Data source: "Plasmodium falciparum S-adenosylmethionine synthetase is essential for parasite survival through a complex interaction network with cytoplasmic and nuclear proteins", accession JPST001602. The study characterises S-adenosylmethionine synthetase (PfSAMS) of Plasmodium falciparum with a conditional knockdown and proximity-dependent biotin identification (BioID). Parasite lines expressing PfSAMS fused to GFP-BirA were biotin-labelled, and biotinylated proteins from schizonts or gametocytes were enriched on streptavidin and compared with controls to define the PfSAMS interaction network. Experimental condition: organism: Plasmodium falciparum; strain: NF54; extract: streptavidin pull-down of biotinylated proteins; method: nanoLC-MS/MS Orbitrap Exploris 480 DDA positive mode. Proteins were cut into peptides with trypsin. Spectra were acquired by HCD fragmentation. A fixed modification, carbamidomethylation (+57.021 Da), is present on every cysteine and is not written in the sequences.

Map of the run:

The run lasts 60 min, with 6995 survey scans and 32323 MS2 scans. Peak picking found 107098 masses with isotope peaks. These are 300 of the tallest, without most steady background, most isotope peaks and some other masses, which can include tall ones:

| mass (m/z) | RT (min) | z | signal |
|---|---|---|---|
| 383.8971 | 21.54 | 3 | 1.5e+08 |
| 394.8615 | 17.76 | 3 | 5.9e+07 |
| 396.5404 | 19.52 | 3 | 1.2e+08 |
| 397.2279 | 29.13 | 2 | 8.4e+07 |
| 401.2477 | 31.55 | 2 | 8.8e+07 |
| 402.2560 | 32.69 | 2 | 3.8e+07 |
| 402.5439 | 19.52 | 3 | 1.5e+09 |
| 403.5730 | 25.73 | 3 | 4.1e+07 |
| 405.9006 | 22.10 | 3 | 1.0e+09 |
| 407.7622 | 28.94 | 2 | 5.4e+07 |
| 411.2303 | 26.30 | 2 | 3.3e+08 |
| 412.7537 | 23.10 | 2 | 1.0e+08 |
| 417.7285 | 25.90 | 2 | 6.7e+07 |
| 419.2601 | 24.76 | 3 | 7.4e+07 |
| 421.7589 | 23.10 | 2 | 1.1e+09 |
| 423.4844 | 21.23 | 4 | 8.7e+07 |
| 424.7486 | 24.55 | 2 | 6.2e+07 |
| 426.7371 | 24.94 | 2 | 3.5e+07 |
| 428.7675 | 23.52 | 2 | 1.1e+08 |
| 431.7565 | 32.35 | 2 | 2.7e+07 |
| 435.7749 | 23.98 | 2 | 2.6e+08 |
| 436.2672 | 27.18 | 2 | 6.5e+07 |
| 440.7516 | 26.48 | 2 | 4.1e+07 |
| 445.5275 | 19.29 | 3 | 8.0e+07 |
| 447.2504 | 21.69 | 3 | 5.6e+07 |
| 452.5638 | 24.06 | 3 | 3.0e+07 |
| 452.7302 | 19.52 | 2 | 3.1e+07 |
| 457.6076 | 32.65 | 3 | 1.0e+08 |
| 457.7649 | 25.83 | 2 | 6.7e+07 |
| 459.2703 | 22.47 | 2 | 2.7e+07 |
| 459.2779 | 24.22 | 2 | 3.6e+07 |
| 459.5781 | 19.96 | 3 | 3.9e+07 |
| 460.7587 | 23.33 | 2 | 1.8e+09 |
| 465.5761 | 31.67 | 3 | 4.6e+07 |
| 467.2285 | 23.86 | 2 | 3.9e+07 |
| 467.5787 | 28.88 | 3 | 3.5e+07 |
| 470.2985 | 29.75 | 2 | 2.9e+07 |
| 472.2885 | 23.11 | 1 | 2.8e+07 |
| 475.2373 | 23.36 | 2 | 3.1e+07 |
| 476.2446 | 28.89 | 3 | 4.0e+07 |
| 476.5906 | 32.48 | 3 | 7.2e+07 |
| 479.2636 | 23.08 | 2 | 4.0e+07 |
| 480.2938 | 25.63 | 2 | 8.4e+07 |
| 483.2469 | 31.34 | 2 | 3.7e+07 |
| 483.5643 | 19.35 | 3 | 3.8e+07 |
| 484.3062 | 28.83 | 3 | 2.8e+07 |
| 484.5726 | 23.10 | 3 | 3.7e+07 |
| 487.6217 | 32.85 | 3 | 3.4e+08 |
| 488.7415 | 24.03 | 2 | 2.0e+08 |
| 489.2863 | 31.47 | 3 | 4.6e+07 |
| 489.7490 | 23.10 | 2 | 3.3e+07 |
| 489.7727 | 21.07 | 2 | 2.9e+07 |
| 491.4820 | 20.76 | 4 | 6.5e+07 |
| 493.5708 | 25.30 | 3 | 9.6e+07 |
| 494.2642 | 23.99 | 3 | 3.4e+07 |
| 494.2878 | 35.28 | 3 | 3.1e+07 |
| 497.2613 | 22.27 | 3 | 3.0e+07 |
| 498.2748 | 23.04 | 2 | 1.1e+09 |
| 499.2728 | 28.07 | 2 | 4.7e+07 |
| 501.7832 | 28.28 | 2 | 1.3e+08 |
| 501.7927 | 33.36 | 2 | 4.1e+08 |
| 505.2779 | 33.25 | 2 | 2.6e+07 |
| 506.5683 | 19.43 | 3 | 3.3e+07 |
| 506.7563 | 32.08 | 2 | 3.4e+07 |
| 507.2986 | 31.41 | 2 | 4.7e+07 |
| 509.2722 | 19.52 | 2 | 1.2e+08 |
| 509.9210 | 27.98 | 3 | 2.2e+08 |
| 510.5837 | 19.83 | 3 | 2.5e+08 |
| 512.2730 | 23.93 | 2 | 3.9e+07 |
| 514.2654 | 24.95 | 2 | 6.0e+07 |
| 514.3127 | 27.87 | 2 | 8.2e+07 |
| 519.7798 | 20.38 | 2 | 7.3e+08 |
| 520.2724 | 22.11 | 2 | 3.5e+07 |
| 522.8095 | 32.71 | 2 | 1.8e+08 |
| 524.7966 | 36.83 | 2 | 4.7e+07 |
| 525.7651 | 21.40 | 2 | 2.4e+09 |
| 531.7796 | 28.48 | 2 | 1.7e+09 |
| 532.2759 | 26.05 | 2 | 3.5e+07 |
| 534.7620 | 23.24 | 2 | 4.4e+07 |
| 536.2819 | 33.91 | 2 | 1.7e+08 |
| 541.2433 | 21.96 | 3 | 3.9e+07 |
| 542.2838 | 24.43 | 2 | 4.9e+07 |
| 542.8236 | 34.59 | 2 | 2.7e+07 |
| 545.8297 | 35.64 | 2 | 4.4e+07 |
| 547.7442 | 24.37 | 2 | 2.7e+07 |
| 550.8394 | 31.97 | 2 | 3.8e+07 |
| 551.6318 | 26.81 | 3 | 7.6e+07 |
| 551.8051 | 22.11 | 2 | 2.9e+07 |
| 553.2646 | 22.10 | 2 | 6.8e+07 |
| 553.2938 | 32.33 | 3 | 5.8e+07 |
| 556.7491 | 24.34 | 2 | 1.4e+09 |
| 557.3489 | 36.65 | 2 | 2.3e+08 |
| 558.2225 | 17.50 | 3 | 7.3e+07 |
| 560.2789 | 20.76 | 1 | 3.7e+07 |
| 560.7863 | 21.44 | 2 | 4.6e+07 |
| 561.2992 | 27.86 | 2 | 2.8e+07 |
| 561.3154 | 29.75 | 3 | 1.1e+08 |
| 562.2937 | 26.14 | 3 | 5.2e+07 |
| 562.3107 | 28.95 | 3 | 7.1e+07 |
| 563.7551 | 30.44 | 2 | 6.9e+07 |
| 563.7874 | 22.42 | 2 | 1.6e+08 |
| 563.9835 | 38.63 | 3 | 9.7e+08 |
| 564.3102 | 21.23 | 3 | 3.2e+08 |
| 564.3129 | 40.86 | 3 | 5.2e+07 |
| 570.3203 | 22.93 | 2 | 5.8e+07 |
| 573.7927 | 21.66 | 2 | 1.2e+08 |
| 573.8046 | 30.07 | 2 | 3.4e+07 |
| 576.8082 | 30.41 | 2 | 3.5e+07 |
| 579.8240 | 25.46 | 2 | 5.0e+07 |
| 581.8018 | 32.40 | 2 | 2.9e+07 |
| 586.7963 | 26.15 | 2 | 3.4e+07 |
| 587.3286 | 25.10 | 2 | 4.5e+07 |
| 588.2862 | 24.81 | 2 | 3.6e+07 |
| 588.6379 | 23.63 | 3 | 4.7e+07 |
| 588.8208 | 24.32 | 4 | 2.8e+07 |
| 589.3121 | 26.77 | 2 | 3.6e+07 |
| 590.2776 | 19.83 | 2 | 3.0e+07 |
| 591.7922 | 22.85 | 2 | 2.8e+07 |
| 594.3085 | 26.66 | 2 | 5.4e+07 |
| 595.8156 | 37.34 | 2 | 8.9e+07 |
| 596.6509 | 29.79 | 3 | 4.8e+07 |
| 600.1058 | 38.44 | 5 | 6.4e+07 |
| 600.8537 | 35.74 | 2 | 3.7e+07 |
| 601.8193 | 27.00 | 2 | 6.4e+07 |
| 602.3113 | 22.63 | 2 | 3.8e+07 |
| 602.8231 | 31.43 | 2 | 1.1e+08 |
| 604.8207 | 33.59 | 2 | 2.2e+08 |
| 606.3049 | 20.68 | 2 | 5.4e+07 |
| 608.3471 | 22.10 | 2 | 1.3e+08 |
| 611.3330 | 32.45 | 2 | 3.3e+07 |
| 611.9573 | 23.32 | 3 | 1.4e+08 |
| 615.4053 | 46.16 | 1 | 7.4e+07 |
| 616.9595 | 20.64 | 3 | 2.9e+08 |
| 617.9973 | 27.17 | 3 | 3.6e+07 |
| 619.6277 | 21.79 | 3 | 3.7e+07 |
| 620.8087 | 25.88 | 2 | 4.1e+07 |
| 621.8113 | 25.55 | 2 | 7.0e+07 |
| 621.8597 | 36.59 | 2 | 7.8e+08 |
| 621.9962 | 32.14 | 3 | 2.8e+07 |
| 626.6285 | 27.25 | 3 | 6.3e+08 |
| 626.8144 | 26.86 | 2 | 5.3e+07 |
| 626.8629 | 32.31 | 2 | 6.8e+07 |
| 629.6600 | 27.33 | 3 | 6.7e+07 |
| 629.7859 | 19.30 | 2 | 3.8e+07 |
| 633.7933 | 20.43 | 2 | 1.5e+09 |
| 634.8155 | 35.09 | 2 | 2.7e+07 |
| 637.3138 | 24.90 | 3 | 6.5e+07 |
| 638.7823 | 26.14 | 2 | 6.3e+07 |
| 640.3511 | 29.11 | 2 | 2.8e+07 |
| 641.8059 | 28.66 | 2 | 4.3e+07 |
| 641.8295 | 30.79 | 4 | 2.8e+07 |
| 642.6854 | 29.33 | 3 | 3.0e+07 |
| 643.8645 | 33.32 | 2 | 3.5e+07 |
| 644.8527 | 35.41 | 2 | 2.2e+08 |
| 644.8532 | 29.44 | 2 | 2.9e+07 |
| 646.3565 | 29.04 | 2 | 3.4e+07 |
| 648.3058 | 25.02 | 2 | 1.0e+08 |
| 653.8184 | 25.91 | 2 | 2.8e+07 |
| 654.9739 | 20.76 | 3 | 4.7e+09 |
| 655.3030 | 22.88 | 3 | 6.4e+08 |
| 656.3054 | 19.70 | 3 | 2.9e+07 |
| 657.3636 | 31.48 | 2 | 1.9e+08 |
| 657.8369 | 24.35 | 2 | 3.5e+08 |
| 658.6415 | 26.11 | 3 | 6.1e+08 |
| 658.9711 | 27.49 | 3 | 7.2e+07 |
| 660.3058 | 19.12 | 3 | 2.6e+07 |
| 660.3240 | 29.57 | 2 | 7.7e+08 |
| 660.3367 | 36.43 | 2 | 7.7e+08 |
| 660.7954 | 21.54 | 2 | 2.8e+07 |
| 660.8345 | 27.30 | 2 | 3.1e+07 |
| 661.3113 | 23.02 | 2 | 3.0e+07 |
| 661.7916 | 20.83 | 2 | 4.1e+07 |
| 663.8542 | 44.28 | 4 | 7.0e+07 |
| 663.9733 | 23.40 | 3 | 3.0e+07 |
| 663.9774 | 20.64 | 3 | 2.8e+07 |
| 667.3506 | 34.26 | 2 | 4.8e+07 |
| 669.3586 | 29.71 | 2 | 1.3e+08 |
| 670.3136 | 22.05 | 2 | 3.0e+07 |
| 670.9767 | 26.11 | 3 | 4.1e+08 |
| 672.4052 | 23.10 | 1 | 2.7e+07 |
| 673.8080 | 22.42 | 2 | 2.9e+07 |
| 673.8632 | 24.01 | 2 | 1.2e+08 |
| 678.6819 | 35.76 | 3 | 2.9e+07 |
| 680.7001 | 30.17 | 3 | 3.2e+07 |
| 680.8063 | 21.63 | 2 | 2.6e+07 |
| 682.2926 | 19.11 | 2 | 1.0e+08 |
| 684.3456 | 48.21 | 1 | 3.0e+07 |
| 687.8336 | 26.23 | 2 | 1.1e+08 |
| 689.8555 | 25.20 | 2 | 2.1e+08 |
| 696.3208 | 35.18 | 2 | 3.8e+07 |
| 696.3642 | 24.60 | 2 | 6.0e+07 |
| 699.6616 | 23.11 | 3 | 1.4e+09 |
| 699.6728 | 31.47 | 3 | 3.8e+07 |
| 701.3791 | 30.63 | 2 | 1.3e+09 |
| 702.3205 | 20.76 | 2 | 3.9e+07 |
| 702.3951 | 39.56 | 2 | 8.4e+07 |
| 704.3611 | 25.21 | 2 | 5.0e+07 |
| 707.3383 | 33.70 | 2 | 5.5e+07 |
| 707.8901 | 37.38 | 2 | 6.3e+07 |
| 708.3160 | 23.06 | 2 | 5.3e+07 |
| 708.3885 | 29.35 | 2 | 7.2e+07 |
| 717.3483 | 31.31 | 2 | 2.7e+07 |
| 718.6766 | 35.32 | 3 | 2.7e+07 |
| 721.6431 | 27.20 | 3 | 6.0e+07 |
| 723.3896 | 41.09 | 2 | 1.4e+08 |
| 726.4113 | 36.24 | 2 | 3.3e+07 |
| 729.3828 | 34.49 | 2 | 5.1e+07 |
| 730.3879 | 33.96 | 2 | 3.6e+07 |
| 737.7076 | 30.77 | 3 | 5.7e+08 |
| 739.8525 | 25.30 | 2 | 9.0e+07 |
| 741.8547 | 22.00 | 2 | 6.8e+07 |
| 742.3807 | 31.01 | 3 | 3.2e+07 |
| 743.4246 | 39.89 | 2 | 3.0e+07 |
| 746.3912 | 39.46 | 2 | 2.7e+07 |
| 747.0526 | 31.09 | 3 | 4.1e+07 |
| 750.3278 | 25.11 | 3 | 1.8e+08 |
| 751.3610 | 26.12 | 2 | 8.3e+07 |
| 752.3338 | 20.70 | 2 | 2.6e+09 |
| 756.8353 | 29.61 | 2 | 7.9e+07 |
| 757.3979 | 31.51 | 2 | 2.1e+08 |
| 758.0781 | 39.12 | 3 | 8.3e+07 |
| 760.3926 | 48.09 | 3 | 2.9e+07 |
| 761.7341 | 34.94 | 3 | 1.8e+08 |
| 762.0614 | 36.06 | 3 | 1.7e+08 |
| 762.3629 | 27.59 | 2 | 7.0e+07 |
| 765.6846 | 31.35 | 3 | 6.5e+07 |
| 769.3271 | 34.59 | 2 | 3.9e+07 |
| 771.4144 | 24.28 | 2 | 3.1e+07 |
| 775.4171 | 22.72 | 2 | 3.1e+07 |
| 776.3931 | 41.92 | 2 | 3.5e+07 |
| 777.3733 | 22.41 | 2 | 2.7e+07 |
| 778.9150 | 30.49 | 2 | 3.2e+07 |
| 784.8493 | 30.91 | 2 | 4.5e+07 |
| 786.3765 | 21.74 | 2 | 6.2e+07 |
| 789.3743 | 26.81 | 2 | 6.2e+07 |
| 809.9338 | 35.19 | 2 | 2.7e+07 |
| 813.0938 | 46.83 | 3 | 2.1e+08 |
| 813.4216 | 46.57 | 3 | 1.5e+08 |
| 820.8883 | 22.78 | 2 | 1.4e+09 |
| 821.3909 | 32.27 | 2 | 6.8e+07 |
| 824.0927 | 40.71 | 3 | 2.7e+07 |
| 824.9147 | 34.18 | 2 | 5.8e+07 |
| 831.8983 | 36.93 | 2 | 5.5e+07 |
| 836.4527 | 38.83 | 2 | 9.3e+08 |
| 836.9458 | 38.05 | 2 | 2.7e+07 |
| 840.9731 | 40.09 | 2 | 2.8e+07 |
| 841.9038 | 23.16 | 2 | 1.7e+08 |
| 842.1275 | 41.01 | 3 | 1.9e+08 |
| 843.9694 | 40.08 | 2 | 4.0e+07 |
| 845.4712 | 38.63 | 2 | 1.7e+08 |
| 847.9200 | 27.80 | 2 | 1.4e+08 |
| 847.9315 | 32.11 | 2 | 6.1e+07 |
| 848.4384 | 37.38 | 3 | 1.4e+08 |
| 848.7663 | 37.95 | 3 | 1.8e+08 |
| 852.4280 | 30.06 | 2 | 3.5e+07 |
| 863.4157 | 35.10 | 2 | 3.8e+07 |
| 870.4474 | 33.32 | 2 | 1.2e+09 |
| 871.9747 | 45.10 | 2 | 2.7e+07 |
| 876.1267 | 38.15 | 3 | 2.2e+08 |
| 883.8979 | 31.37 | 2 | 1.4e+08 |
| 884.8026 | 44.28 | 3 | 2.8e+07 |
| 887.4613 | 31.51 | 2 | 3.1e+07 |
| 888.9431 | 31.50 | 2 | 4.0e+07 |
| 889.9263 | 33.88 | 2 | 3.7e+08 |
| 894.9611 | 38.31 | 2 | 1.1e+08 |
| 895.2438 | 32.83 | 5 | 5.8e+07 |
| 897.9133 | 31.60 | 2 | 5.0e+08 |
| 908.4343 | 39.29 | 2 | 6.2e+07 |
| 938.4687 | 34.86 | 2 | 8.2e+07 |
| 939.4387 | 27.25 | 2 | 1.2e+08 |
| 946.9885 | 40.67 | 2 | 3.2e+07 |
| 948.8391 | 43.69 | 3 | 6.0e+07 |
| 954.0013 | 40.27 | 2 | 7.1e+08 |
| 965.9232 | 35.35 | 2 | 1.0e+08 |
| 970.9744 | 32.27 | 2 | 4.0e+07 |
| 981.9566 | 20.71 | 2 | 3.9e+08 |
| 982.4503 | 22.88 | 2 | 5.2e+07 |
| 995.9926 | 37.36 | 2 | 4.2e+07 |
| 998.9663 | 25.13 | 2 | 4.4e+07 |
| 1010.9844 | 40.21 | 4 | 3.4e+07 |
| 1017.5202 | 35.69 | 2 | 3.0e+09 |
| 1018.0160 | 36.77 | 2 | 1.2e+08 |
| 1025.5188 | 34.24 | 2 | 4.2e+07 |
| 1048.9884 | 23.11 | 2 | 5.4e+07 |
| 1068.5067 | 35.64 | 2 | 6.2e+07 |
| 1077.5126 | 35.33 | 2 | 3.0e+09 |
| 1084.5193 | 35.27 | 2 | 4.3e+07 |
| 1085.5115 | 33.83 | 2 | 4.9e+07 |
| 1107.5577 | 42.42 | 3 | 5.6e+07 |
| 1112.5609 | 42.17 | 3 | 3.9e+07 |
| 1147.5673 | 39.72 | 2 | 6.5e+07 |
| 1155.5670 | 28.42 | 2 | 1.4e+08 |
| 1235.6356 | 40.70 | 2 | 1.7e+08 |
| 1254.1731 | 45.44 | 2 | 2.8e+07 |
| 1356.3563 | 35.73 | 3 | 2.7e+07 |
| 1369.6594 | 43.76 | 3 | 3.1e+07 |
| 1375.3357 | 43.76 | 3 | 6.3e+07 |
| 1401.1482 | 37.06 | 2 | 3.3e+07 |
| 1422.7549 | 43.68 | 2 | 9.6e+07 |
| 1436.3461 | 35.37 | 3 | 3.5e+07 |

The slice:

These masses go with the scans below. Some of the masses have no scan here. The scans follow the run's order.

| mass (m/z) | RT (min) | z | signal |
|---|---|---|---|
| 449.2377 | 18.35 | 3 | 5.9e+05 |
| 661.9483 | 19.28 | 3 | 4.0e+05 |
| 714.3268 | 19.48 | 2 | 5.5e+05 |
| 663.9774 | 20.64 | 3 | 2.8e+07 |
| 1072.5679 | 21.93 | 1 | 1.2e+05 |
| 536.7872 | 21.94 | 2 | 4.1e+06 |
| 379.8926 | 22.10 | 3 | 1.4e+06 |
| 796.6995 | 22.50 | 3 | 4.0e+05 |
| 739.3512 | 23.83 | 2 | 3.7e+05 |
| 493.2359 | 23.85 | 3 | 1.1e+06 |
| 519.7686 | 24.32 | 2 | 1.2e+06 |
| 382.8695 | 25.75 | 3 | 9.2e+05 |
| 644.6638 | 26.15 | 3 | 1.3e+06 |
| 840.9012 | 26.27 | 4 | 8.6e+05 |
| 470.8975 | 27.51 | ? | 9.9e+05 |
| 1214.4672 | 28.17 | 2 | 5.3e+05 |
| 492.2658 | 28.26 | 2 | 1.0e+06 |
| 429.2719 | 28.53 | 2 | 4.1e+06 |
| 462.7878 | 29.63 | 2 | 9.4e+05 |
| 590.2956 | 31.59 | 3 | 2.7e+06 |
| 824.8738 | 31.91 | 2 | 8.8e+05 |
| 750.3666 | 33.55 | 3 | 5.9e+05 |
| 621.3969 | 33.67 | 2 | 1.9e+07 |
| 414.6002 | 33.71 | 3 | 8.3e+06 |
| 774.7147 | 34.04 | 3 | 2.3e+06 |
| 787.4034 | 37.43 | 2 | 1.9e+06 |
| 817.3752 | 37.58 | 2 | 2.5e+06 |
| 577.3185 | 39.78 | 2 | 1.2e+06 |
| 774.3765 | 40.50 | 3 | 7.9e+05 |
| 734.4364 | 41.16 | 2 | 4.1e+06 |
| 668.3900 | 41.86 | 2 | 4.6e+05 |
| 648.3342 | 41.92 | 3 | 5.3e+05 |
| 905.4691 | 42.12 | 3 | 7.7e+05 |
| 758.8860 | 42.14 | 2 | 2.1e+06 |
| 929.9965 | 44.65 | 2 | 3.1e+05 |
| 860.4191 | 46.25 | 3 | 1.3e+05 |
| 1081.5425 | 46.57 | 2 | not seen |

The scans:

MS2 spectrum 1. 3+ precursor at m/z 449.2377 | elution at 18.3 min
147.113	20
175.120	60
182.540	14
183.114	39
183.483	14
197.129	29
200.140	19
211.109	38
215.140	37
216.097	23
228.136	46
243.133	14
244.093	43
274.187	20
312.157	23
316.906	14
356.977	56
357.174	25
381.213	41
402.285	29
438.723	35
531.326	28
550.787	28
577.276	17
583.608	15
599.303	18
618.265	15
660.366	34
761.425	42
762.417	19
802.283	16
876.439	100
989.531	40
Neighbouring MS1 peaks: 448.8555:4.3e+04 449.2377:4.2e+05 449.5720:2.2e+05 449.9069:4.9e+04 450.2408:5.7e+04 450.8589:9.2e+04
Annotated peaks: 175.120 -> y1 +R | 402.285 -> y3 +VK | 531.326 -> y4 +E | 660.366 -> y5 +E | 761.425 -> y6 +T | 381.213 -> y6++ | 876.439 -> y7 +D | 438.723 -> y7++ | 989.531 -> y8 +I | 228.136 -> b2 +LN | 357.174 -> b3 +E | 550.787 -> y9-H2O++ | 211.109 -> b2-NH3 | 200.140 -> a2 | 215.140 -> internal-EI-CO | 216.097 -> internal-NE-CO | 243.133 -> internal-EI | 244.093 -> internal-NE
Possible sequences:
- LNEIDTEEVKR | 99%

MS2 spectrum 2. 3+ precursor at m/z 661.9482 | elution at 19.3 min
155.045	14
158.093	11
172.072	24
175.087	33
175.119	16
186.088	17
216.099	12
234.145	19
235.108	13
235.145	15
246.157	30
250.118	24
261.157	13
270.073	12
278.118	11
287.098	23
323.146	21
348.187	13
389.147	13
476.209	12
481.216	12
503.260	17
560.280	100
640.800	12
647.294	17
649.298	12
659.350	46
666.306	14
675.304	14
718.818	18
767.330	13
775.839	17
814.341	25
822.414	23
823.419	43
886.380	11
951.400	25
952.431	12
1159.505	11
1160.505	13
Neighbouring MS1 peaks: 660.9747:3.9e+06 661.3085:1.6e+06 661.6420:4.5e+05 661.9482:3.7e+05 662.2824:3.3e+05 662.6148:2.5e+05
Annotated peaks: 234.145 -> y2 +SK | 348.187 -> y3 +N | 814.341 -> y7 | 951.400 -> y8 +H | 476.209 -> y8++ | 675.304 -> y12++ | 718.818 -> y13++ +S | 775.839 -> y14++ +N | 172.072 -> b2 +GN | 287.098 -> b3 +D | 1160.505 -> y10-H2O | 767.330 -> y14-NH3++ | 155.045 -> b2-NH3 | 270.073 -> b3-NH3
Possible sequences:
- GNDFNSGNNIHGDYMNSK | 99%

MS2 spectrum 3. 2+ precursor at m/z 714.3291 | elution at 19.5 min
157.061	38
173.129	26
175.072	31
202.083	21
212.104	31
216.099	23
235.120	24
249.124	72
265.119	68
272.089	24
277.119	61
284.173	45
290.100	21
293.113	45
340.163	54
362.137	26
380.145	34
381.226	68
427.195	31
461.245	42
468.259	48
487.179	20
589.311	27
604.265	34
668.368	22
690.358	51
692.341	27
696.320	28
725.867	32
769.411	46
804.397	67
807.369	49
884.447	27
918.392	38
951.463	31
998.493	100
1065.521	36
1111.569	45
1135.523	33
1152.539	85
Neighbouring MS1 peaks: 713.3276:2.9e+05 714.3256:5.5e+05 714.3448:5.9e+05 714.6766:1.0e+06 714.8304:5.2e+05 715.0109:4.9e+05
Annotated peaks: 692.341 -> y6 | 807.369 -> y7 +D | 1135.523 -> y10 +SLQ | 293.113 -> b2 +YE | 380.145 -> b3 +S | 918.392 -> y8-NH3 | 362.137 -> b3-H2O | 604.265 -> b5-NH3 | 265.119 -> a2
Possible sequences:
- YESLQDGNICTK | 90%
Probable second peptide in the scan: SSDTNVSPNQINDTTVSPHK (3+, m/z 714.34): 175.072 -> b2 | 284.173 -> y2 | 290.100 -> b3 | 381.226 -> y3 | 468.259 -> y4 | 668.368 -> y6 | 884.447 -> y8 | 998.493 -> y9 | 1111.569 -> y10

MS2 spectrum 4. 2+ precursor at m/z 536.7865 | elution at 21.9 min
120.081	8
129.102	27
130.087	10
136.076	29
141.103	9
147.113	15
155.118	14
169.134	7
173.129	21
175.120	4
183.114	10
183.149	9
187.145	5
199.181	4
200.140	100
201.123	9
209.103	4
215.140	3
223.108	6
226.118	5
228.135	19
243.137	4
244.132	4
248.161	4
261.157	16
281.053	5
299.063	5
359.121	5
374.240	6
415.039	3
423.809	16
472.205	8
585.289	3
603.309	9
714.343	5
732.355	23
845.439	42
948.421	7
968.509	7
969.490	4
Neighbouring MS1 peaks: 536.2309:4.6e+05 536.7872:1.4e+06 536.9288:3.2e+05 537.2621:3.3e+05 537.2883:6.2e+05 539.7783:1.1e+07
Annotated peaks: 147.113 -> y1 +K | 261.157 -> y2 +N | 374.240 -> y3 +L | 603.309 -> y5 +ND | 732.355 -> y6 +E | 845.439 -> y7 +I | 228.135 -> b2 +NI | 129.102 -> y1-H2O | 130.087 -> y1-NH3 | 244.132 -> y2-NH3 | 714.343 -> y6-H2O | 200.140 -> a2 | 359.121 -> internal-END | 472.205 -> internal-IEND
Possible sequences:
- NIIENDLNK | 99%

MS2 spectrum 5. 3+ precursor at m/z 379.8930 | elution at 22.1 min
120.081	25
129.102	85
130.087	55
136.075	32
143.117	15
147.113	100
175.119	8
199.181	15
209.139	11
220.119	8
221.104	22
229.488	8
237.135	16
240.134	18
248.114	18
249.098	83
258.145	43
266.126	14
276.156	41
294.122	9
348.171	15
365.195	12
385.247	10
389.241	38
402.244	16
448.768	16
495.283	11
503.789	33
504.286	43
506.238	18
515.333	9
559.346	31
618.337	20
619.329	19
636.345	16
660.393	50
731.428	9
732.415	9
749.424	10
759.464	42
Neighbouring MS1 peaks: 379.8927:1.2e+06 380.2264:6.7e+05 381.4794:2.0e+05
Annotated peaks: 147.113 -> y1 +K | 276.156 -> y2 +E | 389.241 -> y3 +L | 559.346 -> y5 +GL | 660.393 -> y6 +T | 759.464 -> y7 +V | 448.768 -> y8++ +H | 636.345 -> b6 | 749.424 -> b7 +L | 129.102 -> y1-H2O | 130.087 -> y1-NH3 | 258.145 -> y2-H2O | 503.789 -> y9-H2O++ | 504.286 -> y9-NH3++ | 618.337 -> b6-H2O | 619.329 -> b6-NH3 | 731.428 -> b7-H2O | 732.415 -> b7-NH3 | 209.139 -> internal-HV-CO | 237.135 -> internal-HV | 266.126 -> internal-QH | 365.195 -> internal-QHV | 385.247 -> internal-TGLL
Possible sequences:
- IQHVTGLLEK | 99%

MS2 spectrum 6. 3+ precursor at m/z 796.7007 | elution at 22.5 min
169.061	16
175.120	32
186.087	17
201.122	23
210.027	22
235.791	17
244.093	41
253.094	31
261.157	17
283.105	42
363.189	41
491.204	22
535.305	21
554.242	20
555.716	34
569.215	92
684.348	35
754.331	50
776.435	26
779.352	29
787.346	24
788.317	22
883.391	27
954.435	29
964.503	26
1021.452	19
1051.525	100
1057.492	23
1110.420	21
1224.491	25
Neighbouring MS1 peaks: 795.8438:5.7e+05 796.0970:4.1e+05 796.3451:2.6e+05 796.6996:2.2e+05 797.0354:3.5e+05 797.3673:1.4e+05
Annotated peaks: 363.189 -> y3 +SEK | 964.503 -> y9 | 1051.525 -> y10 +S | 569.215 -> b5 | 491.204 -> b9++ | 1110.420 -> b10 +E | 555.716 -> b10++ | 1224.491 -> b11 +N
Possible sequences:
- HNAMDPSNNENISSTSLNVSEK | 90%

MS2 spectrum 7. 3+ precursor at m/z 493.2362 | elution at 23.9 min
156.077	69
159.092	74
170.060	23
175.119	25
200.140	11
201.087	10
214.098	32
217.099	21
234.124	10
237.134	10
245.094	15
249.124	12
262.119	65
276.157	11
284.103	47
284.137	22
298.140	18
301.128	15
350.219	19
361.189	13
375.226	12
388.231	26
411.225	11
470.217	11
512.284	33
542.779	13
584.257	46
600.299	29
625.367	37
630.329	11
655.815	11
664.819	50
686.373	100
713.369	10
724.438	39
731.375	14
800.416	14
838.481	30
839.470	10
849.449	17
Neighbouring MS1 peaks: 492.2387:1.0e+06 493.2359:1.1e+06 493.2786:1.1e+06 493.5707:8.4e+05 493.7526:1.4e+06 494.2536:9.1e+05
Annotated peaks: 156.077 -> y1 +H | 284.137 -> y3 +GA | 470.217 -> y4 +W | 584.257 -> y6 +GG | 630.329 -> b5 | 731.375 -> b6 +T | 713.369 -> b6-H2O | 301.128 -> internal-GGW | 159.092 -> imm W
Possible sequences:
- KIICDTYGGWGAH | 99%

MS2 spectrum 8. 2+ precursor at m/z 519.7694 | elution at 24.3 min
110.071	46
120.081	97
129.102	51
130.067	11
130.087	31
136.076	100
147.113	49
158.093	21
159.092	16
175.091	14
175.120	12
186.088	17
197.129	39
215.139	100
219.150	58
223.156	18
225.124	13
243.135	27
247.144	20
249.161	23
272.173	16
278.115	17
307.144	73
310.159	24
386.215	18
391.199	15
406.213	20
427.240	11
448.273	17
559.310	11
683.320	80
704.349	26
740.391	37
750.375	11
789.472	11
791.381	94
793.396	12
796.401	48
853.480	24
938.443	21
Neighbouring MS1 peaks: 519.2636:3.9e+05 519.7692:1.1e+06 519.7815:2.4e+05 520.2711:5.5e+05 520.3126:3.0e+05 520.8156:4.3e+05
Annotated peaks: 147.113 -> y1 +K | 307.144 -> y2 +C | 406.213 -> y3 +V | 683.320 -> y5 +YN | 796.401 -> y6 +L | 243.135 -> b2 +EL | 129.102 -> y1-H2O | 130.087 -> y1-NH3 | 225.124 -> b2-H2O | 215.139 -> a2 | 278.115 -> internal-YN | 391.199 -> internal-LYN | 136.076 -> imm Y
Possible sequences:
- ELLYNVCK | 99%

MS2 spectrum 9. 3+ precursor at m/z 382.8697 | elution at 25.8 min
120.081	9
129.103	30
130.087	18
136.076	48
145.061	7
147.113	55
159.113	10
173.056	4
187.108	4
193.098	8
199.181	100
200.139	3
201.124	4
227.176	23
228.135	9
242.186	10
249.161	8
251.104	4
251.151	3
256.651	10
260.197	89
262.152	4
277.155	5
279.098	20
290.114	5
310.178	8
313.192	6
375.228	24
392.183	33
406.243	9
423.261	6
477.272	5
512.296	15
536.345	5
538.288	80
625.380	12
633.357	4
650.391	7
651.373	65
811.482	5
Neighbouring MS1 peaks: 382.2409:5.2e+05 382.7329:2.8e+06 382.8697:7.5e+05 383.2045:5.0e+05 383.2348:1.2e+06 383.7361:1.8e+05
Annotated peaks: 262.152 -> y2 +SR | 512.296 -> y4 +HL | 256.651 -> y4++ | 625.380 -> y5 +I | 313.192 -> y5++ | 811.482 -> y7 +SV | 406.243 -> y7++ | 173.056 -> b2 +DG | 145.061 -> a2 | 136.076 -> imm Y
Possible sequences:
- DGYSVIHLSR | 99%

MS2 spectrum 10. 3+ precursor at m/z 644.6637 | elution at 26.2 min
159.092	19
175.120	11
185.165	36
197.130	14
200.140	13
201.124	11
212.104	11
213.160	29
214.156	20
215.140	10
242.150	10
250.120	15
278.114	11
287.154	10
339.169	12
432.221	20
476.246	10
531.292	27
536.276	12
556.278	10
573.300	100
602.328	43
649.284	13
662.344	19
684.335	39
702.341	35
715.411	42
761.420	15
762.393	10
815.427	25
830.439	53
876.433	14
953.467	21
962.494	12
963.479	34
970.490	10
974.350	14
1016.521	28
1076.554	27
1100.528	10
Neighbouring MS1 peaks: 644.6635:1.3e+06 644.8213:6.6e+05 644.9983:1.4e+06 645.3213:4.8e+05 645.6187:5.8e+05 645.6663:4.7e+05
Annotated peaks: 476.246 -> y4 | 573.300 -> y5 +P | 287.154 -> y5++ | 702.341 -> y6 +E | 815.427 -> y7 +I | 962.494 -> y8 +F | 242.150 -> b2 +QL | 970.490 -> b8 | 556.278 -> y5-NH3 | 684.335 -> y6-H2O | 339.169 -> b3-NH3 | 953.467 -> b8-NH3 | 1100.528 -> b9-NH3 | 214.156 -> a2
Possible sequences:
- QLNIKDEEFIEPNNTK | 90%
Probable second peptide in the scan: AGGSWDLAVQER (2+, m/z 644.82): 175.120 -> y1 | 432.221 -> y3 | 531.292 -> y4 | 602.328 -> y5 | 715.411 -> y6 | 830.439 -> y7 | 1016.521 -> y8

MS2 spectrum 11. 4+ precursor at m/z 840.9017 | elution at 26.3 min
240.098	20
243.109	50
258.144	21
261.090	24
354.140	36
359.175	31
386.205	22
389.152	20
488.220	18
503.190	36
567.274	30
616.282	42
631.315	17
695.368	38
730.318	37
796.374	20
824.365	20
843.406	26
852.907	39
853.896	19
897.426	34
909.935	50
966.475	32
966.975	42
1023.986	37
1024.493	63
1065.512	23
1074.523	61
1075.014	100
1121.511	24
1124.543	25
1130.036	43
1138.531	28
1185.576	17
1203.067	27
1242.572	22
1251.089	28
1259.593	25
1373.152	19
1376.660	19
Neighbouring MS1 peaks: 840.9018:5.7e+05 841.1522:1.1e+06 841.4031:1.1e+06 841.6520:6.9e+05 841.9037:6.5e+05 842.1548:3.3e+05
Annotated peaks: 567.274 -> y4 | 695.368 -> y5 +K | 897.426 -> y7 +SD | 1124.543 -> y9 +NI | 631.315 -> y10++ +H | 1376.660 -> y11 +D | 852.907 -> y14++ +SQL | 909.935 -> y15++ +N | 966.475 -> y16++ +I | 1023.986 -> y17++ +D | 1074.523 -> y18++ +T | 1138.531 -> y19++ +Q | 1259.593 -> y21++ +NQ | 1373.152 -> y23++ +NI | 359.175 -> b3 +NIM | 488.220 -> b4 +E | 616.282 -> b5 +Q | 730.318 -> b6 +N | 843.406 -> b7 +I | 258.144 -> y2-NH3 | 386.205 -> y3-H2O | 1065.512 -> y18-H2O++ | 1130.036 -> y19-NH3++ | 1251.089 -> y21-NH3++ | 243.109 -> internal-QN | 261.090 -> internal-ME | 503.190 -> internal-MEQN | 966.975 -> y16++ isotope | 1024.493 -> y17++ isotope
Possible sequences:
- NIMEQNINQQTDINSQLDHNISDKYEQK | 99%

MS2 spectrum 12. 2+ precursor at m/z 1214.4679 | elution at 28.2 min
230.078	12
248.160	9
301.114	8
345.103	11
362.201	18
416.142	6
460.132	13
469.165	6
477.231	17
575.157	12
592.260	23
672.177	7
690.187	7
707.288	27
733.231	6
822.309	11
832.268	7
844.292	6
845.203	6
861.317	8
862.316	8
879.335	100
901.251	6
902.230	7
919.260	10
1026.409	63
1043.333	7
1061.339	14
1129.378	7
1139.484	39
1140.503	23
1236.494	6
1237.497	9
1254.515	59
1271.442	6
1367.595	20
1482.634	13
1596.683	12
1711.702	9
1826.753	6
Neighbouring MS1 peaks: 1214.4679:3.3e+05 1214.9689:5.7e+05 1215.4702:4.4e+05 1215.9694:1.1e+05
Annotated peaks: 248.160 -> y2 +TK | 362.201 -> y3 +N | 477.231 -> y4 +D | 592.260 -> y5 +D | 707.288 -> y6 +D | 822.309 -> y7 +D | 879.335 -> y8 +G | 1026.409 -> y9 +F | 1139.484 -> y10 +L | 1254.515 -> y11 +D | 1367.595 -> y12 +I | 1482.634 -> y13 +D | 1596.683 -> y14 +N | 1711.702 -> y15 +D | 1826.753 -> y16 +D | 832.268 -> b9 | 1061.339 -> b11 +ND | 861.317 -> y8-H2O | 862.316 -> y8-NH3 | 1236.494 -> y11-H2O | 1237.497 -> y11-NH3 | 469.165 -> b6-H2O | 1043.333 -> b11-H2O | 1271.442 -> b13-H2O | 230.078 -> internal-DN | 301.114 -> internal-AGGD | 345.103 -> internal-DDN | 460.132 -> internal-DDDN
Possible sequences:
- AAGGDDDDDNDIDLFGDDDDNTK | 99%

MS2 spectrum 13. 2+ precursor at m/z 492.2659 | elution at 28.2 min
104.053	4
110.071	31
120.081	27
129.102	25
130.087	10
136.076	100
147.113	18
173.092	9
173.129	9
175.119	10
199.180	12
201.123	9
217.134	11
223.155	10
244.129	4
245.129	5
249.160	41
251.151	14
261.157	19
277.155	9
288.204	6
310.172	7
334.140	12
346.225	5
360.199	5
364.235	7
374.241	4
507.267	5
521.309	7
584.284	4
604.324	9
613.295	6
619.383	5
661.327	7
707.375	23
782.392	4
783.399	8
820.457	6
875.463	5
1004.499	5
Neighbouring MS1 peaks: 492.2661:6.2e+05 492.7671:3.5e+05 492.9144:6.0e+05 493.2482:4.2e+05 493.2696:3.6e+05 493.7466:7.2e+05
Annotated peaks: 147.113 -> y1 +K | 261.157 -> y2 +N | 374.241 -> y3 +I | 521.309 -> y4 +F | 707.375 -> y6 +AD | 820.457 -> y7 +L | 277.155 -> b2 +YL | 129.102 -> y1-H2O | 130.087 -> y1-NH3 | 244.129 -> y2-NH3 | 249.160 -> a2 | 334.140 -> internal-ADF | 120.081 -> imm F | 136.076 -> imm Y
Possible sequences:
- YLADFINK | 99%

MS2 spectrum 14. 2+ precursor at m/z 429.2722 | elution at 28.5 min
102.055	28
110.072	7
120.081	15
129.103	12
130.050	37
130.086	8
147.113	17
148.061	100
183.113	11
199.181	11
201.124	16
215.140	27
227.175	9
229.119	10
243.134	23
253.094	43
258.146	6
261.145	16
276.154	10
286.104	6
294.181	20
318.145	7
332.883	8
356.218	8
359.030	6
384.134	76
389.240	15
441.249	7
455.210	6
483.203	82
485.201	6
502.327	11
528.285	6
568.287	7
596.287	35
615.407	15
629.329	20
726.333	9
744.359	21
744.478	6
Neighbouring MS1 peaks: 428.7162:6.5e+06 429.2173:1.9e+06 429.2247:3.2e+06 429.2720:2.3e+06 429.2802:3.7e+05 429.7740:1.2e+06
Annotated peaks: 147.113 -> y1 +K | 276.154 -> y2 +E | 389.240 -> y3 +L | 502.327 -> y4 +I | 615.407 -> y5 +I | 243.134 -> b2 +IE | 356.218 -> b3 +I | 129.103 -> y1-H2O | 130.086 -> y1-NH3 | 258.146 -> y2-H2O | 215.140 -> a2 | 102.055 -> imm E
Possible sequences:
- IEIILEK | 80%
- none of these | 20%

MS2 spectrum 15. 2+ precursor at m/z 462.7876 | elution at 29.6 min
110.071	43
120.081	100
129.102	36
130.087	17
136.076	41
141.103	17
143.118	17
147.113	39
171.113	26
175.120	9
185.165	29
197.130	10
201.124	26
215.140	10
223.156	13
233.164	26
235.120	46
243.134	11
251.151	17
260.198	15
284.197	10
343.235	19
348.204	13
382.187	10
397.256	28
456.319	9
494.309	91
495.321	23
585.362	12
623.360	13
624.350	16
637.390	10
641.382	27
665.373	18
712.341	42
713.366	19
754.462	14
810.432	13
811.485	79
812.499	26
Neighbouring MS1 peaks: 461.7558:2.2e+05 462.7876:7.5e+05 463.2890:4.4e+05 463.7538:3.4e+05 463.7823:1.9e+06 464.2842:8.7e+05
Annotated peaks: 147.113 -> y1 +K | 260.198 -> y2 +I | 397.256 -> y3 +H | 494.309 -> y4 +P | 641.382 -> y5 +F | 754.462 -> y6 +L | 811.485 -> y7 +G | 171.113 -> b2 +LG | 284.197 -> b3 +L | 665.373 -> b6 +FPH | 129.102 -> y1-H2O | 130.087 -> y1-NH3 | 624.350 -> y5-NH3 | 143.118 -> a2 | 223.156 -> internal-HI-CO | 235.120 -> internal-PH | 251.151 -> internal-HI | 348.204 -> internal-PHI | 382.187 -> internal-FPH | 110.071 -> imm H | 120.081 -> imm F
Possible sequences:
- LGLFPHIK | 99%

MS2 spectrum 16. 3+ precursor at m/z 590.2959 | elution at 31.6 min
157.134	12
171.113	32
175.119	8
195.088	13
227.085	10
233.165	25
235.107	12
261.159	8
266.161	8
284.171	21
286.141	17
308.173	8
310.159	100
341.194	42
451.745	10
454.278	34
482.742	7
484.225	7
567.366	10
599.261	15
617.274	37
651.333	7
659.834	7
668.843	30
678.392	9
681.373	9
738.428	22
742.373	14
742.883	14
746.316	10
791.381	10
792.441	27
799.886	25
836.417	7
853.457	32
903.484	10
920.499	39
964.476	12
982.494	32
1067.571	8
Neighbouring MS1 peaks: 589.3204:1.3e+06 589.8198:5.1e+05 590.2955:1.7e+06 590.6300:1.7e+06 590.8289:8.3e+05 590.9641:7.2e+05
Annotated peaks: none made
Possible sequences: unknown

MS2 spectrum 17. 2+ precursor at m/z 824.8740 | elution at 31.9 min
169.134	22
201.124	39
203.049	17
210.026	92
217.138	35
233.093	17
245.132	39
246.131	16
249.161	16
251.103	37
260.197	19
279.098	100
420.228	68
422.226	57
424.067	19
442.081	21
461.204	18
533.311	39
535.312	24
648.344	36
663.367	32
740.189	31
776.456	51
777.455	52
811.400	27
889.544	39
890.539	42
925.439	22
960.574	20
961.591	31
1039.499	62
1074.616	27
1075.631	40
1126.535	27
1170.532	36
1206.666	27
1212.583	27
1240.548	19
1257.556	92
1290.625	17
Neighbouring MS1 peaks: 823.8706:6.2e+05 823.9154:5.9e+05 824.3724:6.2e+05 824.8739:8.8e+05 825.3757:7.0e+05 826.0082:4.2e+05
Annotated peaks: 260.197 -> y2 +IK | 420.228 -> y3 +C | 533.311 -> y4 +I | 648.344 -> y5 +D | 811.400 -> y6 +Y | 925.439 -> y7 +N | 1039.499 -> y8 +N | 1170.532 -> y9 +M | 1257.556 -> y10 +S | 279.098 -> b2 +YD | 1240.548 -> y10-NH3 | 461.204 -> b4-H2O | 251.103 -> a2
Possible sequences:
- YDISMNNYDICIK | 99%

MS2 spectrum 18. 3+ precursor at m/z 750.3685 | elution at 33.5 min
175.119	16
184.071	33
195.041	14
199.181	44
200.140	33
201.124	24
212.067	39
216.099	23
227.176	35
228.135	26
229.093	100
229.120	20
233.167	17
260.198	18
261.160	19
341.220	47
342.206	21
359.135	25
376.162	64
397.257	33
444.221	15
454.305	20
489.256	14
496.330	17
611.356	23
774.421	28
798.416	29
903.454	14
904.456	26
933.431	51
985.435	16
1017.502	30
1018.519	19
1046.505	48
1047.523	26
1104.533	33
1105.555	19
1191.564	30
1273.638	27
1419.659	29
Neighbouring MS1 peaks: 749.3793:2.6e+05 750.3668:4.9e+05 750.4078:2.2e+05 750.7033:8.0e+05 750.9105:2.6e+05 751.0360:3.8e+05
Annotated peaks: 260.198 -> y2 +LK | 397.257 -> y3 +H | 496.330 -> y4 +V | 611.356 -> y5 +D | 774.421 -> y6 +Y | 903.454 -> y7 +E | 1017.502 -> y8 +N | 1104.533 -> y9 +S | 1191.564 -> y10 +S | 1419.659 -> y12 +NN | 229.093 -> b2 +NN | 376.162 -> b3 +F | 212.067 -> b2-NH3 | 359.135 -> b3-NH3 | 199.181 -> internal-LL-CO | 200.140 -> internal-IN-CO | 201.124 -> internal-LD-CO | 227.176 -> internal-LL | 228.135 -> internal-IN | 229.120 -> internal-LD | 233.167 -> internal-FL-CO | 261.160 -> internal-FL
Possible sequences:
- NNFLLDINNSSNEYDVHLK | 99%

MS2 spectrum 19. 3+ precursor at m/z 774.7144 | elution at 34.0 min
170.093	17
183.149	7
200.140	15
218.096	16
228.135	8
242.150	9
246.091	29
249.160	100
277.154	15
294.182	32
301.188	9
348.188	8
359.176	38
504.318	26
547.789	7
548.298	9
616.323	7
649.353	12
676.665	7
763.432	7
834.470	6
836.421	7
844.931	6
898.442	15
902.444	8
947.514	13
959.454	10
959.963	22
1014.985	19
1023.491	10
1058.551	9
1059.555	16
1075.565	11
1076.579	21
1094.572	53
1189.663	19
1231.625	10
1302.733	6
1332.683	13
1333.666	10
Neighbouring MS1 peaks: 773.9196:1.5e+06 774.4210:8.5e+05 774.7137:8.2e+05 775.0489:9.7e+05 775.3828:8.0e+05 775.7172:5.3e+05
Annotated peaks: 294.182 -> y2 +FK | 504.318 -> y4 +PI | 898.442 -> y7 +SCF | 1094.572 -> y9 +PV | 547.789 -> y9++ | 1231.625 -> y10 +H | 616.323 -> y10++ | 1332.683 -> y11 +T | 844.931 -> y14++ +QDI | 902.444 -> y15++ +D | 959.454 -> y16++ +N | 1023.491 -> y17++ +Q | 277.154 -> b2 +YI | 1014.985 -> b17++ | 1076.579 -> y9-H2O | 836.421 -> y14-NH3++ | 249.160 -> a2 | 242.150 -> internal-IQ | 959.963 -> y16++ isotope
Possible sequences:
- YIQNDQDITHPVSCFPIFK | 99%

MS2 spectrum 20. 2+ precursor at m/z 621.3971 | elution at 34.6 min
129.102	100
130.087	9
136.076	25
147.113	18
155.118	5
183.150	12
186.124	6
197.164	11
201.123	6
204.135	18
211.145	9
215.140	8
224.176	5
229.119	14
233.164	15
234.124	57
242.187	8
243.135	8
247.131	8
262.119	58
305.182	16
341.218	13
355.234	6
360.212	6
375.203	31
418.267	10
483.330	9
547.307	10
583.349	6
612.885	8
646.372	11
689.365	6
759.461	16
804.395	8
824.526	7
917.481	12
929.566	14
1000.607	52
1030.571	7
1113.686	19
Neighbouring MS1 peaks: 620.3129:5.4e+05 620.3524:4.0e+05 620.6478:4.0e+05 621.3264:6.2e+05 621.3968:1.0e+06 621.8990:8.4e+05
Annotated peaks: 147.113 -> y1 +K | 204.135 -> y2 +G | 305.182 -> y3 +T | 418.267 -> y4 +L | 547.307 -> y5 +E | 646.372 -> y6 +V | 759.461 -> y7 +L | 929.566 -> y9 +GI | 1000.607 -> y10 +A | 1113.686 -> y11 +L | 242.187 -> b2 +KL | 483.330 -> b5 +AGI | 824.526 -> b8 +LVE | 129.102 -> y1-H2O | 130.087 -> y1-NH3 | 186.124 -> y2-H2O | 224.176 -> b2-H2O | 612.885 -> p-NH3++ | 355.234 -> internal-LAGI
Possible sequences:
- KLAGILVELTGK | 99%

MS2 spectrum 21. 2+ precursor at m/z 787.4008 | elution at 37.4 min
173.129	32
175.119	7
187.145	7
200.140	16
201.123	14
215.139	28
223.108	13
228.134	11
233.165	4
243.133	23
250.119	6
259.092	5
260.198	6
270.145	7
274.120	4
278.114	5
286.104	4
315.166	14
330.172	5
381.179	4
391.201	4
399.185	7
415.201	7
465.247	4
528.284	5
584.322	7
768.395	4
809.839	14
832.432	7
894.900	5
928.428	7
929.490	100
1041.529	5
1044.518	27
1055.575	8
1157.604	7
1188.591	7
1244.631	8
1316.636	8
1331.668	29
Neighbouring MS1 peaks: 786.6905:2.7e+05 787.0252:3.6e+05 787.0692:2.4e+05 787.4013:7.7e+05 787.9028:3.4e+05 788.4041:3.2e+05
Annotated peaks: 175.119 -> y1 +R | 584.322 -> y4 +YFV | 832.432 -> y6 +TF | 929.490 -> y7 +P | 465.247 -> y7++ | 1044.518 -> y8 +D | 1157.604 -> y9 +L | 1244.631 -> y10 +S | 1331.668 -> y11 +S | 243.133 -> b2 +IE | 330.172 -> b3 +S | 399.185 -> b4-H2O | 215.139 -> a2 | 173.129 -> internal-SL-CO | 201.123 -> internal-SL
Possible sequences:
- IESSLDPTFYFVR | 99%

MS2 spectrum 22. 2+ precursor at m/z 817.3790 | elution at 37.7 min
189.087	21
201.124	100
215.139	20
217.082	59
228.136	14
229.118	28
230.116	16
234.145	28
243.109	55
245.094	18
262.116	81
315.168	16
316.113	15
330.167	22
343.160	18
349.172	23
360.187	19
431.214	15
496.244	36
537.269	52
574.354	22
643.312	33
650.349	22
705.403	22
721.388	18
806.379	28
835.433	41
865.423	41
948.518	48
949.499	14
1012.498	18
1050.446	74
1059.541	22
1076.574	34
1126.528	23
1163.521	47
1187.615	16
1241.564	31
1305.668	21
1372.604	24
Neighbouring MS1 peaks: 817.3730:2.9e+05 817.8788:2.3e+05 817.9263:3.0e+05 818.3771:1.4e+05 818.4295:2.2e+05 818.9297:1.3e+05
Annotated peaks: 234.145 -> y2 +SK | 349.172 -> y3 +D | 496.244 -> y4 +F | 643.312 -> y5 +F | 806.379 -> y6 +Y | 1050.446 -> y8 +DE | 1163.521 -> y9 +I | 229.118 -> b2 +DL | 343.160 -> b3 +N | 201.124 -> a2 | 315.168 -> a3
Possible sequences:
- DLNQIDEYFFDSK | 99%
Probable second peptide in the scan: SELTQQLNALFQDK (2+, m/z 817.93): 217.082 -> b2 | 330.167 -> b3 | 431.214 -> b4 | 537.269 -> y4 | 650.349 -> y5 | 721.388 -> y6 | 835.433 -> y7 | 948.518 -> y8 | 1076.574 -> y9

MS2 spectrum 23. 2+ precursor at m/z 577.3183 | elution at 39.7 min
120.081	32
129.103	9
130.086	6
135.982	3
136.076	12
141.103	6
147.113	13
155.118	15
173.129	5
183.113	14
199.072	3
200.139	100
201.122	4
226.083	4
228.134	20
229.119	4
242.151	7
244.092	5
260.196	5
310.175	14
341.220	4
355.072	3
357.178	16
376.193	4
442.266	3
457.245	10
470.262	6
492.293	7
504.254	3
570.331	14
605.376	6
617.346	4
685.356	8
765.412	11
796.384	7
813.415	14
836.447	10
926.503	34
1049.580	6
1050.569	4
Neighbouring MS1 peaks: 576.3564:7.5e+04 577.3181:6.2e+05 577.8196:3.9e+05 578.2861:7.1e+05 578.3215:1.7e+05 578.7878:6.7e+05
Annotated peaks: 147.113 -> y1 +K | 310.175 -> y2 +Y | 457.245 -> y3 +F | 570.331 -> y4 +L | 685.356 -> y5 +D | 813.415 -> y6 +Q | 926.503 -> y7 +L | 228.134 -> b2 +NI | 341.220 -> b3 +L | 129.103 -> y1-H2O | 130.086 -> y1-NH3 | 796.384 -> y6-NH3 | 200.139 -> a2 | 201.122 -> internal-DL-CO | 229.119 -> internal-DL | 242.151 -> internal-LQ | 244.092 -> internal-QD | 357.178 -> internal-LQD | 470.262 -> internal-ILQD | 120.081 -> imm F | 136.076 -> imm Y
Possible sequences:
- NILQDLFYK | 99%

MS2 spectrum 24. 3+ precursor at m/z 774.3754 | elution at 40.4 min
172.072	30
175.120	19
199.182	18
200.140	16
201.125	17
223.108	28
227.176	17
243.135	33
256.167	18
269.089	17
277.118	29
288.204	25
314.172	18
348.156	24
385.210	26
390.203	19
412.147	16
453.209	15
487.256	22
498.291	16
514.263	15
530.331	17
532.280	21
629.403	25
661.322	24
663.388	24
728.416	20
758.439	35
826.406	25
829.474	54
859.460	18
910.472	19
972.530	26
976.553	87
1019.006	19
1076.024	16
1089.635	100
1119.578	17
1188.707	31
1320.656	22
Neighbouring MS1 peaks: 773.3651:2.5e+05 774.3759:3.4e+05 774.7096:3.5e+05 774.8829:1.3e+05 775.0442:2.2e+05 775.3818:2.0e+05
Annotated peaks: 175.120 -> y1 +R | 288.204 -> y2 +L | 530.331 -> y4 +LE | 629.403 -> y5 +V | 758.439 -> y6 +E | 829.474 -> y7 +A | 976.553 -> y8 +F | 1089.635 -> y9 +L | 1188.707 -> y10 +V | 663.388 -> y11++ +H | 910.472 -> y15++ | 172.072 -> b2 +NG | 269.089 -> b3-NH3 | 243.135 -> internal-LE | 348.156 -> internal-FAE | 453.209 -> internal-SEHV
Possible sequences:
- NGNTDDYSEHVLFAEVLELR | 99%

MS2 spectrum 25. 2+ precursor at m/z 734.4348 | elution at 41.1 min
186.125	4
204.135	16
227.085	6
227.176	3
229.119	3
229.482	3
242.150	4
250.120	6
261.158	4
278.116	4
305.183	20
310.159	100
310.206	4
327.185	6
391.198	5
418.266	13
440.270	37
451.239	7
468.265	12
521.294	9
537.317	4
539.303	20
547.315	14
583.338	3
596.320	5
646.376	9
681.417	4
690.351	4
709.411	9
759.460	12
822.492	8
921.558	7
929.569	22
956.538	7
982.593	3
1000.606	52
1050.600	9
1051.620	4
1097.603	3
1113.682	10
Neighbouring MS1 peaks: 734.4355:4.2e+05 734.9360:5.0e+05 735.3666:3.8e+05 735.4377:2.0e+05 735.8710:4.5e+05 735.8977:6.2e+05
Relative to scan 20, the neutral mass is about 226.08 Da heavier. Shared peaks include that scan's y3, y4, y5, y6, y7, y9, y10 and y11. Shifted by that mass: that scan's b2 to 468.265, b5 to 709.411, b8 to 1050.600.
Annotated peaks: 204.135 -> y2 +GK | 305.183 -> y3 +T | 418.266 -> y4 +L | 547.315 -> y5 +E | 646.376 -> y6 +V | 759.460 -> y7 +L | 929.569 -> y9 +GI | 1000.606 -> y10 +A | 1113.682 -> y11 +L | 468.265 -> b2 +K[Biotin]L | 539.303 -> b3 +A | 596.320 -> b4 +G | 709.411 -> b5 +I | 822.492 -> b6 +L | 921.558 -> b7 +V | 1050.600 -> b8 +E | 186.125 -> y2-H2O | 982.593 -> y10-H2O | 451.239 -> b2-NH3 | 521.294 -> b3-H2O | 327.185 -> a1 | 440.270 -> a2 | 681.417 -> a5 | 227.176 -> internal-IL | 229.119 -> internal-VE | 242.150 -> internal-LAG
Possible sequences:
- K[Biotin]LAGILVELTGK | 90%

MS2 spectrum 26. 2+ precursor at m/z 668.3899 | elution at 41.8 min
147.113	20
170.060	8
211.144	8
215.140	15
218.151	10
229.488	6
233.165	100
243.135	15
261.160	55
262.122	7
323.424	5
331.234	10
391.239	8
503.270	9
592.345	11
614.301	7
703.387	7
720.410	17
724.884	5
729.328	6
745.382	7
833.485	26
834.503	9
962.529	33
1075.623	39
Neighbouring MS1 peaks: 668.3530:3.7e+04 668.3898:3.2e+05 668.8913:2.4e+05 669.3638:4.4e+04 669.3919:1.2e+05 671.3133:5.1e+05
Annotated peaks: 147.113 -> y1 +K | 218.151 -> y2 +A | 331.234 -> y3 +I | 592.345 -> y5 +NF | 720.410 -> y6 +Q | 833.485 -> y7 +L | 962.529 -> y8 +E | 1075.623 -> y9 +I | 261.160 -> b2 +FI | 703.387 -> y6-NH3 | 233.165 -> a2 | 215.140 -> internal-IE-CO | 243.135 -> internal-IE
Possible sequences:
- FIIELQNFIAK | 99%

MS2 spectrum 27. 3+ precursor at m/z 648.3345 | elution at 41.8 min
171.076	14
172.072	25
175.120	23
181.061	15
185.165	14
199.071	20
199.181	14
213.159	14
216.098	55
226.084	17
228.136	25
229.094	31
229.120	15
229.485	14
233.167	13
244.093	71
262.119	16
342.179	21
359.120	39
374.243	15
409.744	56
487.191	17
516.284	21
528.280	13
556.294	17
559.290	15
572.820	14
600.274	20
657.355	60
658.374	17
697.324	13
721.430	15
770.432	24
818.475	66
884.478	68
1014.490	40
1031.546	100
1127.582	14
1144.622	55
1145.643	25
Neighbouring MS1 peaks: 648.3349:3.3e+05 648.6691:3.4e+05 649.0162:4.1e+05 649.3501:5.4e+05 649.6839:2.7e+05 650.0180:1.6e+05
Annotated peaks: 175.120 -> y1 +R | 556.294 -> y4 +HLM | 657.355 -> y5 +T | 770.432 -> y6 +I | 884.478 -> y7 +N | 1031.546 -> y8 +F | 516.284 -> y8++ | 1144.622 -> y9 +L | 572.820 -> y9++ | 244.093 -> b2 +NE | 359.120 -> b3 +D | 226.084 -> b2-H2O | 216.098 -> a2 | 172.072 -> internal-NG | 228.136 -> internal-NI | 229.094 -> internal-NGG | 262.119 -> internal-FN | 342.179 -> internal-NGGL | 374.243 -> internal-LLF
Possible sequences:
- NEDVNGGLLFNITHLMR | 99%

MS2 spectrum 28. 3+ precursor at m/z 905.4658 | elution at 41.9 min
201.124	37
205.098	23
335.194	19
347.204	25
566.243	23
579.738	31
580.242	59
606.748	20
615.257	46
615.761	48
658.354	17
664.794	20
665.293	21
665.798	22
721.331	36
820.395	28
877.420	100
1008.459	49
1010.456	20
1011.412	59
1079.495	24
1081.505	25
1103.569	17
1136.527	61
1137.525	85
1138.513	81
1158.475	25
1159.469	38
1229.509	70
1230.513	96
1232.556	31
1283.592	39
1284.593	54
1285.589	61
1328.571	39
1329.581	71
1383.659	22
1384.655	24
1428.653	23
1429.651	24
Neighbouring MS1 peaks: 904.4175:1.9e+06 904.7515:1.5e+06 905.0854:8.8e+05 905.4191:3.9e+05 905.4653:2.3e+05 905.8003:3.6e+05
Annotated peaks: 335.194 -> y3 +STK | 658.354 -> y6 +SVH | 1103.569 -> y11 | 201.124 -> b2 +SI
Possible sequences:
- SILDLLINEDLNEESASSISVHSTK | 60%
- none of these | 40%

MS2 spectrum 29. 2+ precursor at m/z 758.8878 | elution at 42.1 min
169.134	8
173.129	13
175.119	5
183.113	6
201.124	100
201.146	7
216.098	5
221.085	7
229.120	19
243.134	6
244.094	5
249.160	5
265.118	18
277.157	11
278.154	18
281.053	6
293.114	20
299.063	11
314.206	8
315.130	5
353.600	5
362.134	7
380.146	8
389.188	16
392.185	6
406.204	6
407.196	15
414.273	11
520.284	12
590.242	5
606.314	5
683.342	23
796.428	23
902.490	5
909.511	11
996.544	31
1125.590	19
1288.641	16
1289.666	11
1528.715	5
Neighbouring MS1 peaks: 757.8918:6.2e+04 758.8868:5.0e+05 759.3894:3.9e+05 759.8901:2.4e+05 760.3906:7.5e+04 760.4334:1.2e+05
Annotated peaks: 278.154 -> y2 +MK | 407.196 -> y3 +E | 520.284 -> y4 +L | 683.342 -> y5 +Y | 796.428 -> y6 +L | 909.511 -> y7 +L | 996.544 -> y8 +S | 1125.590 -> y9 +E | 1288.641 -> y10 +Y | 229.120 -> b2 +DI | 392.185 -> b3 +Y | 389.188 -> y3-H2O | 590.242 -> b5-H2O | 201.124 -> a2 | 243.134 -> internal-LE | 249.160 -> internal-IY-CO | 265.118 -> internal-YE-CO | 277.157 -> internal-IY | 293.114 -> internal-YE | 314.206 -> internal-SLL | 362.134 -> internal-YES-H2O | 380.146 -> internal-YES
Possible sequences:
- DIYESLLYLEMK | 99%

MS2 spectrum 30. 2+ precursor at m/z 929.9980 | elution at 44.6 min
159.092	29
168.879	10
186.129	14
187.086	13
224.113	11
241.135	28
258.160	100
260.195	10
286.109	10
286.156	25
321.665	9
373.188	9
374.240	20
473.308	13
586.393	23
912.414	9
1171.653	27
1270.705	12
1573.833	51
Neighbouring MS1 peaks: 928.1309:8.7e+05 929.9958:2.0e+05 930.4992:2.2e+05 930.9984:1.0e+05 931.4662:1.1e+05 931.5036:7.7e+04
Annotated peaks: 260.195 -> y2 +LK | 374.240 -> y3 +N | 473.308 -> y4 +V | 586.393 -> y5 +L | 1171.653 -> y10 | 1573.833 -> y14 | 286.156 -> b2 +WV | 373.188 -> b3 +S | 258.160 -> a2 | 159.092 -> imm W
Possible sequences:
- WVSSEVDLDEILVNLK | 99%

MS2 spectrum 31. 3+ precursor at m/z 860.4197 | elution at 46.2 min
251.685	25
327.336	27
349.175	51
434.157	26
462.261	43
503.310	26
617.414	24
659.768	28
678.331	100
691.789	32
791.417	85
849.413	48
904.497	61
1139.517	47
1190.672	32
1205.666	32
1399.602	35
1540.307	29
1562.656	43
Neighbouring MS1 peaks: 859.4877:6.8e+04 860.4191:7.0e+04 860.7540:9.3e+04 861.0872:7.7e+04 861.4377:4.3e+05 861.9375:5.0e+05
Annotated peaks: 349.175 -> y3 +SDK | 462.261 -> y4 +I | 678.331 -> y6 +SE | 791.417 -> y7 +L | 904.497 -> y8 +I | 1139.517 -> b10 | 1399.602 -> b12 +ME | 1562.656 -> b13 +Y | 691.789 -> b12-NH3++
Possible sequences:
- GETINELHNMMEYLILSEISDK | 90%

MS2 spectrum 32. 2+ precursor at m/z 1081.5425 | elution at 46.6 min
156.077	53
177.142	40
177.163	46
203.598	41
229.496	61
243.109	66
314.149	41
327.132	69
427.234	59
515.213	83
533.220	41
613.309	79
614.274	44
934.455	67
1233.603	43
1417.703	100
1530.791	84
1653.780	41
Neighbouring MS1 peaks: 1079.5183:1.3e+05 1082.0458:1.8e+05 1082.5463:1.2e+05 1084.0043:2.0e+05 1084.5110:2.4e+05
Annotated peaks: none made
Possible sequences: none found

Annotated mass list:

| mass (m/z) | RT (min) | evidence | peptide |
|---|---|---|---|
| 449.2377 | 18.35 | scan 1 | LNEIDTEEVKR |
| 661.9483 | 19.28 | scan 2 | GNDFNSGNNIHGDYMNSK |
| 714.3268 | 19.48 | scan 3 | YESLQDGNICTK |
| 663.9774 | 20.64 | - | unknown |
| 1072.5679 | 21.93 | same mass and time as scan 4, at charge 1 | NIIENDLNK |
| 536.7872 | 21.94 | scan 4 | NIIENDLNK |
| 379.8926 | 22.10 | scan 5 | IQHVTGLLEK |
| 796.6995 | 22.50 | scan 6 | HNAMDPSNNENISSTSLNVSEK |
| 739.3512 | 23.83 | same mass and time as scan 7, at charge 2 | KIICDTYGGWGAH |
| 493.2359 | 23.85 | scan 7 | KIICDTYGGWGAH |
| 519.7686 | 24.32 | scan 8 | ELLYNVCK |
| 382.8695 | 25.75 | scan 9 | DGYSVIHLSR |
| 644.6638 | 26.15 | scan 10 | QLNIKDEEFIEPNNTK |
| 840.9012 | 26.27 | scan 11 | NIMEQNINQQTDINSQLDHNISDKYEQK |
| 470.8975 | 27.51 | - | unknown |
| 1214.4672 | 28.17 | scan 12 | AAGGDDDDDNDIDLFGDDDDNTK |
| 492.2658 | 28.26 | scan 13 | YLADFINK |
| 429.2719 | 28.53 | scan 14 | IEIILEK (uncertain) |
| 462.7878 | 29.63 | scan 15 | LGLFPHIK |
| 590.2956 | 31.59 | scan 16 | unknown |
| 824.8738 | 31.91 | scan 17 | YDISMNNYDICIK |
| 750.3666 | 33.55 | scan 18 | NNFLLDINNSSNEYDVHLK |
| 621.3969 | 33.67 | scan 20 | KLAGILVELTGK |
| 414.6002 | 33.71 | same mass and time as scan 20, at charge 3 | KLAGILVELTGK |
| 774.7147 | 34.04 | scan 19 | YIQNDQDITHPVSCFPIFK |
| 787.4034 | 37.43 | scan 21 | IESSLDPTFYFVR |
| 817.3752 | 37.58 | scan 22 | DLNQIDEYFFDSK |
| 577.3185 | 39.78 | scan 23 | NILQDLFYK |
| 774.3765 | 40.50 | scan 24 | NGNTDDYSEHVLFAEVLELR |
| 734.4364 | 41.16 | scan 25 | K[Biotin]LAGILVELTGK |
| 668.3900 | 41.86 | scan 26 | FIIELQNFIAK |
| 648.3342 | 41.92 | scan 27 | NEDVNGGLLFNITHLMR |
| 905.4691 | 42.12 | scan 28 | SILDLLINEDLNEESASSISVHSTK (uncertain) |
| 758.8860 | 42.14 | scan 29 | DIYESLLYLEMK |
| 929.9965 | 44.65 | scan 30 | WVSSEVDLDEILVNLK |
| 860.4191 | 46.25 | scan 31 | GETINELHNMMEYLILSEISDK |
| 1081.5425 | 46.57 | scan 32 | unknown |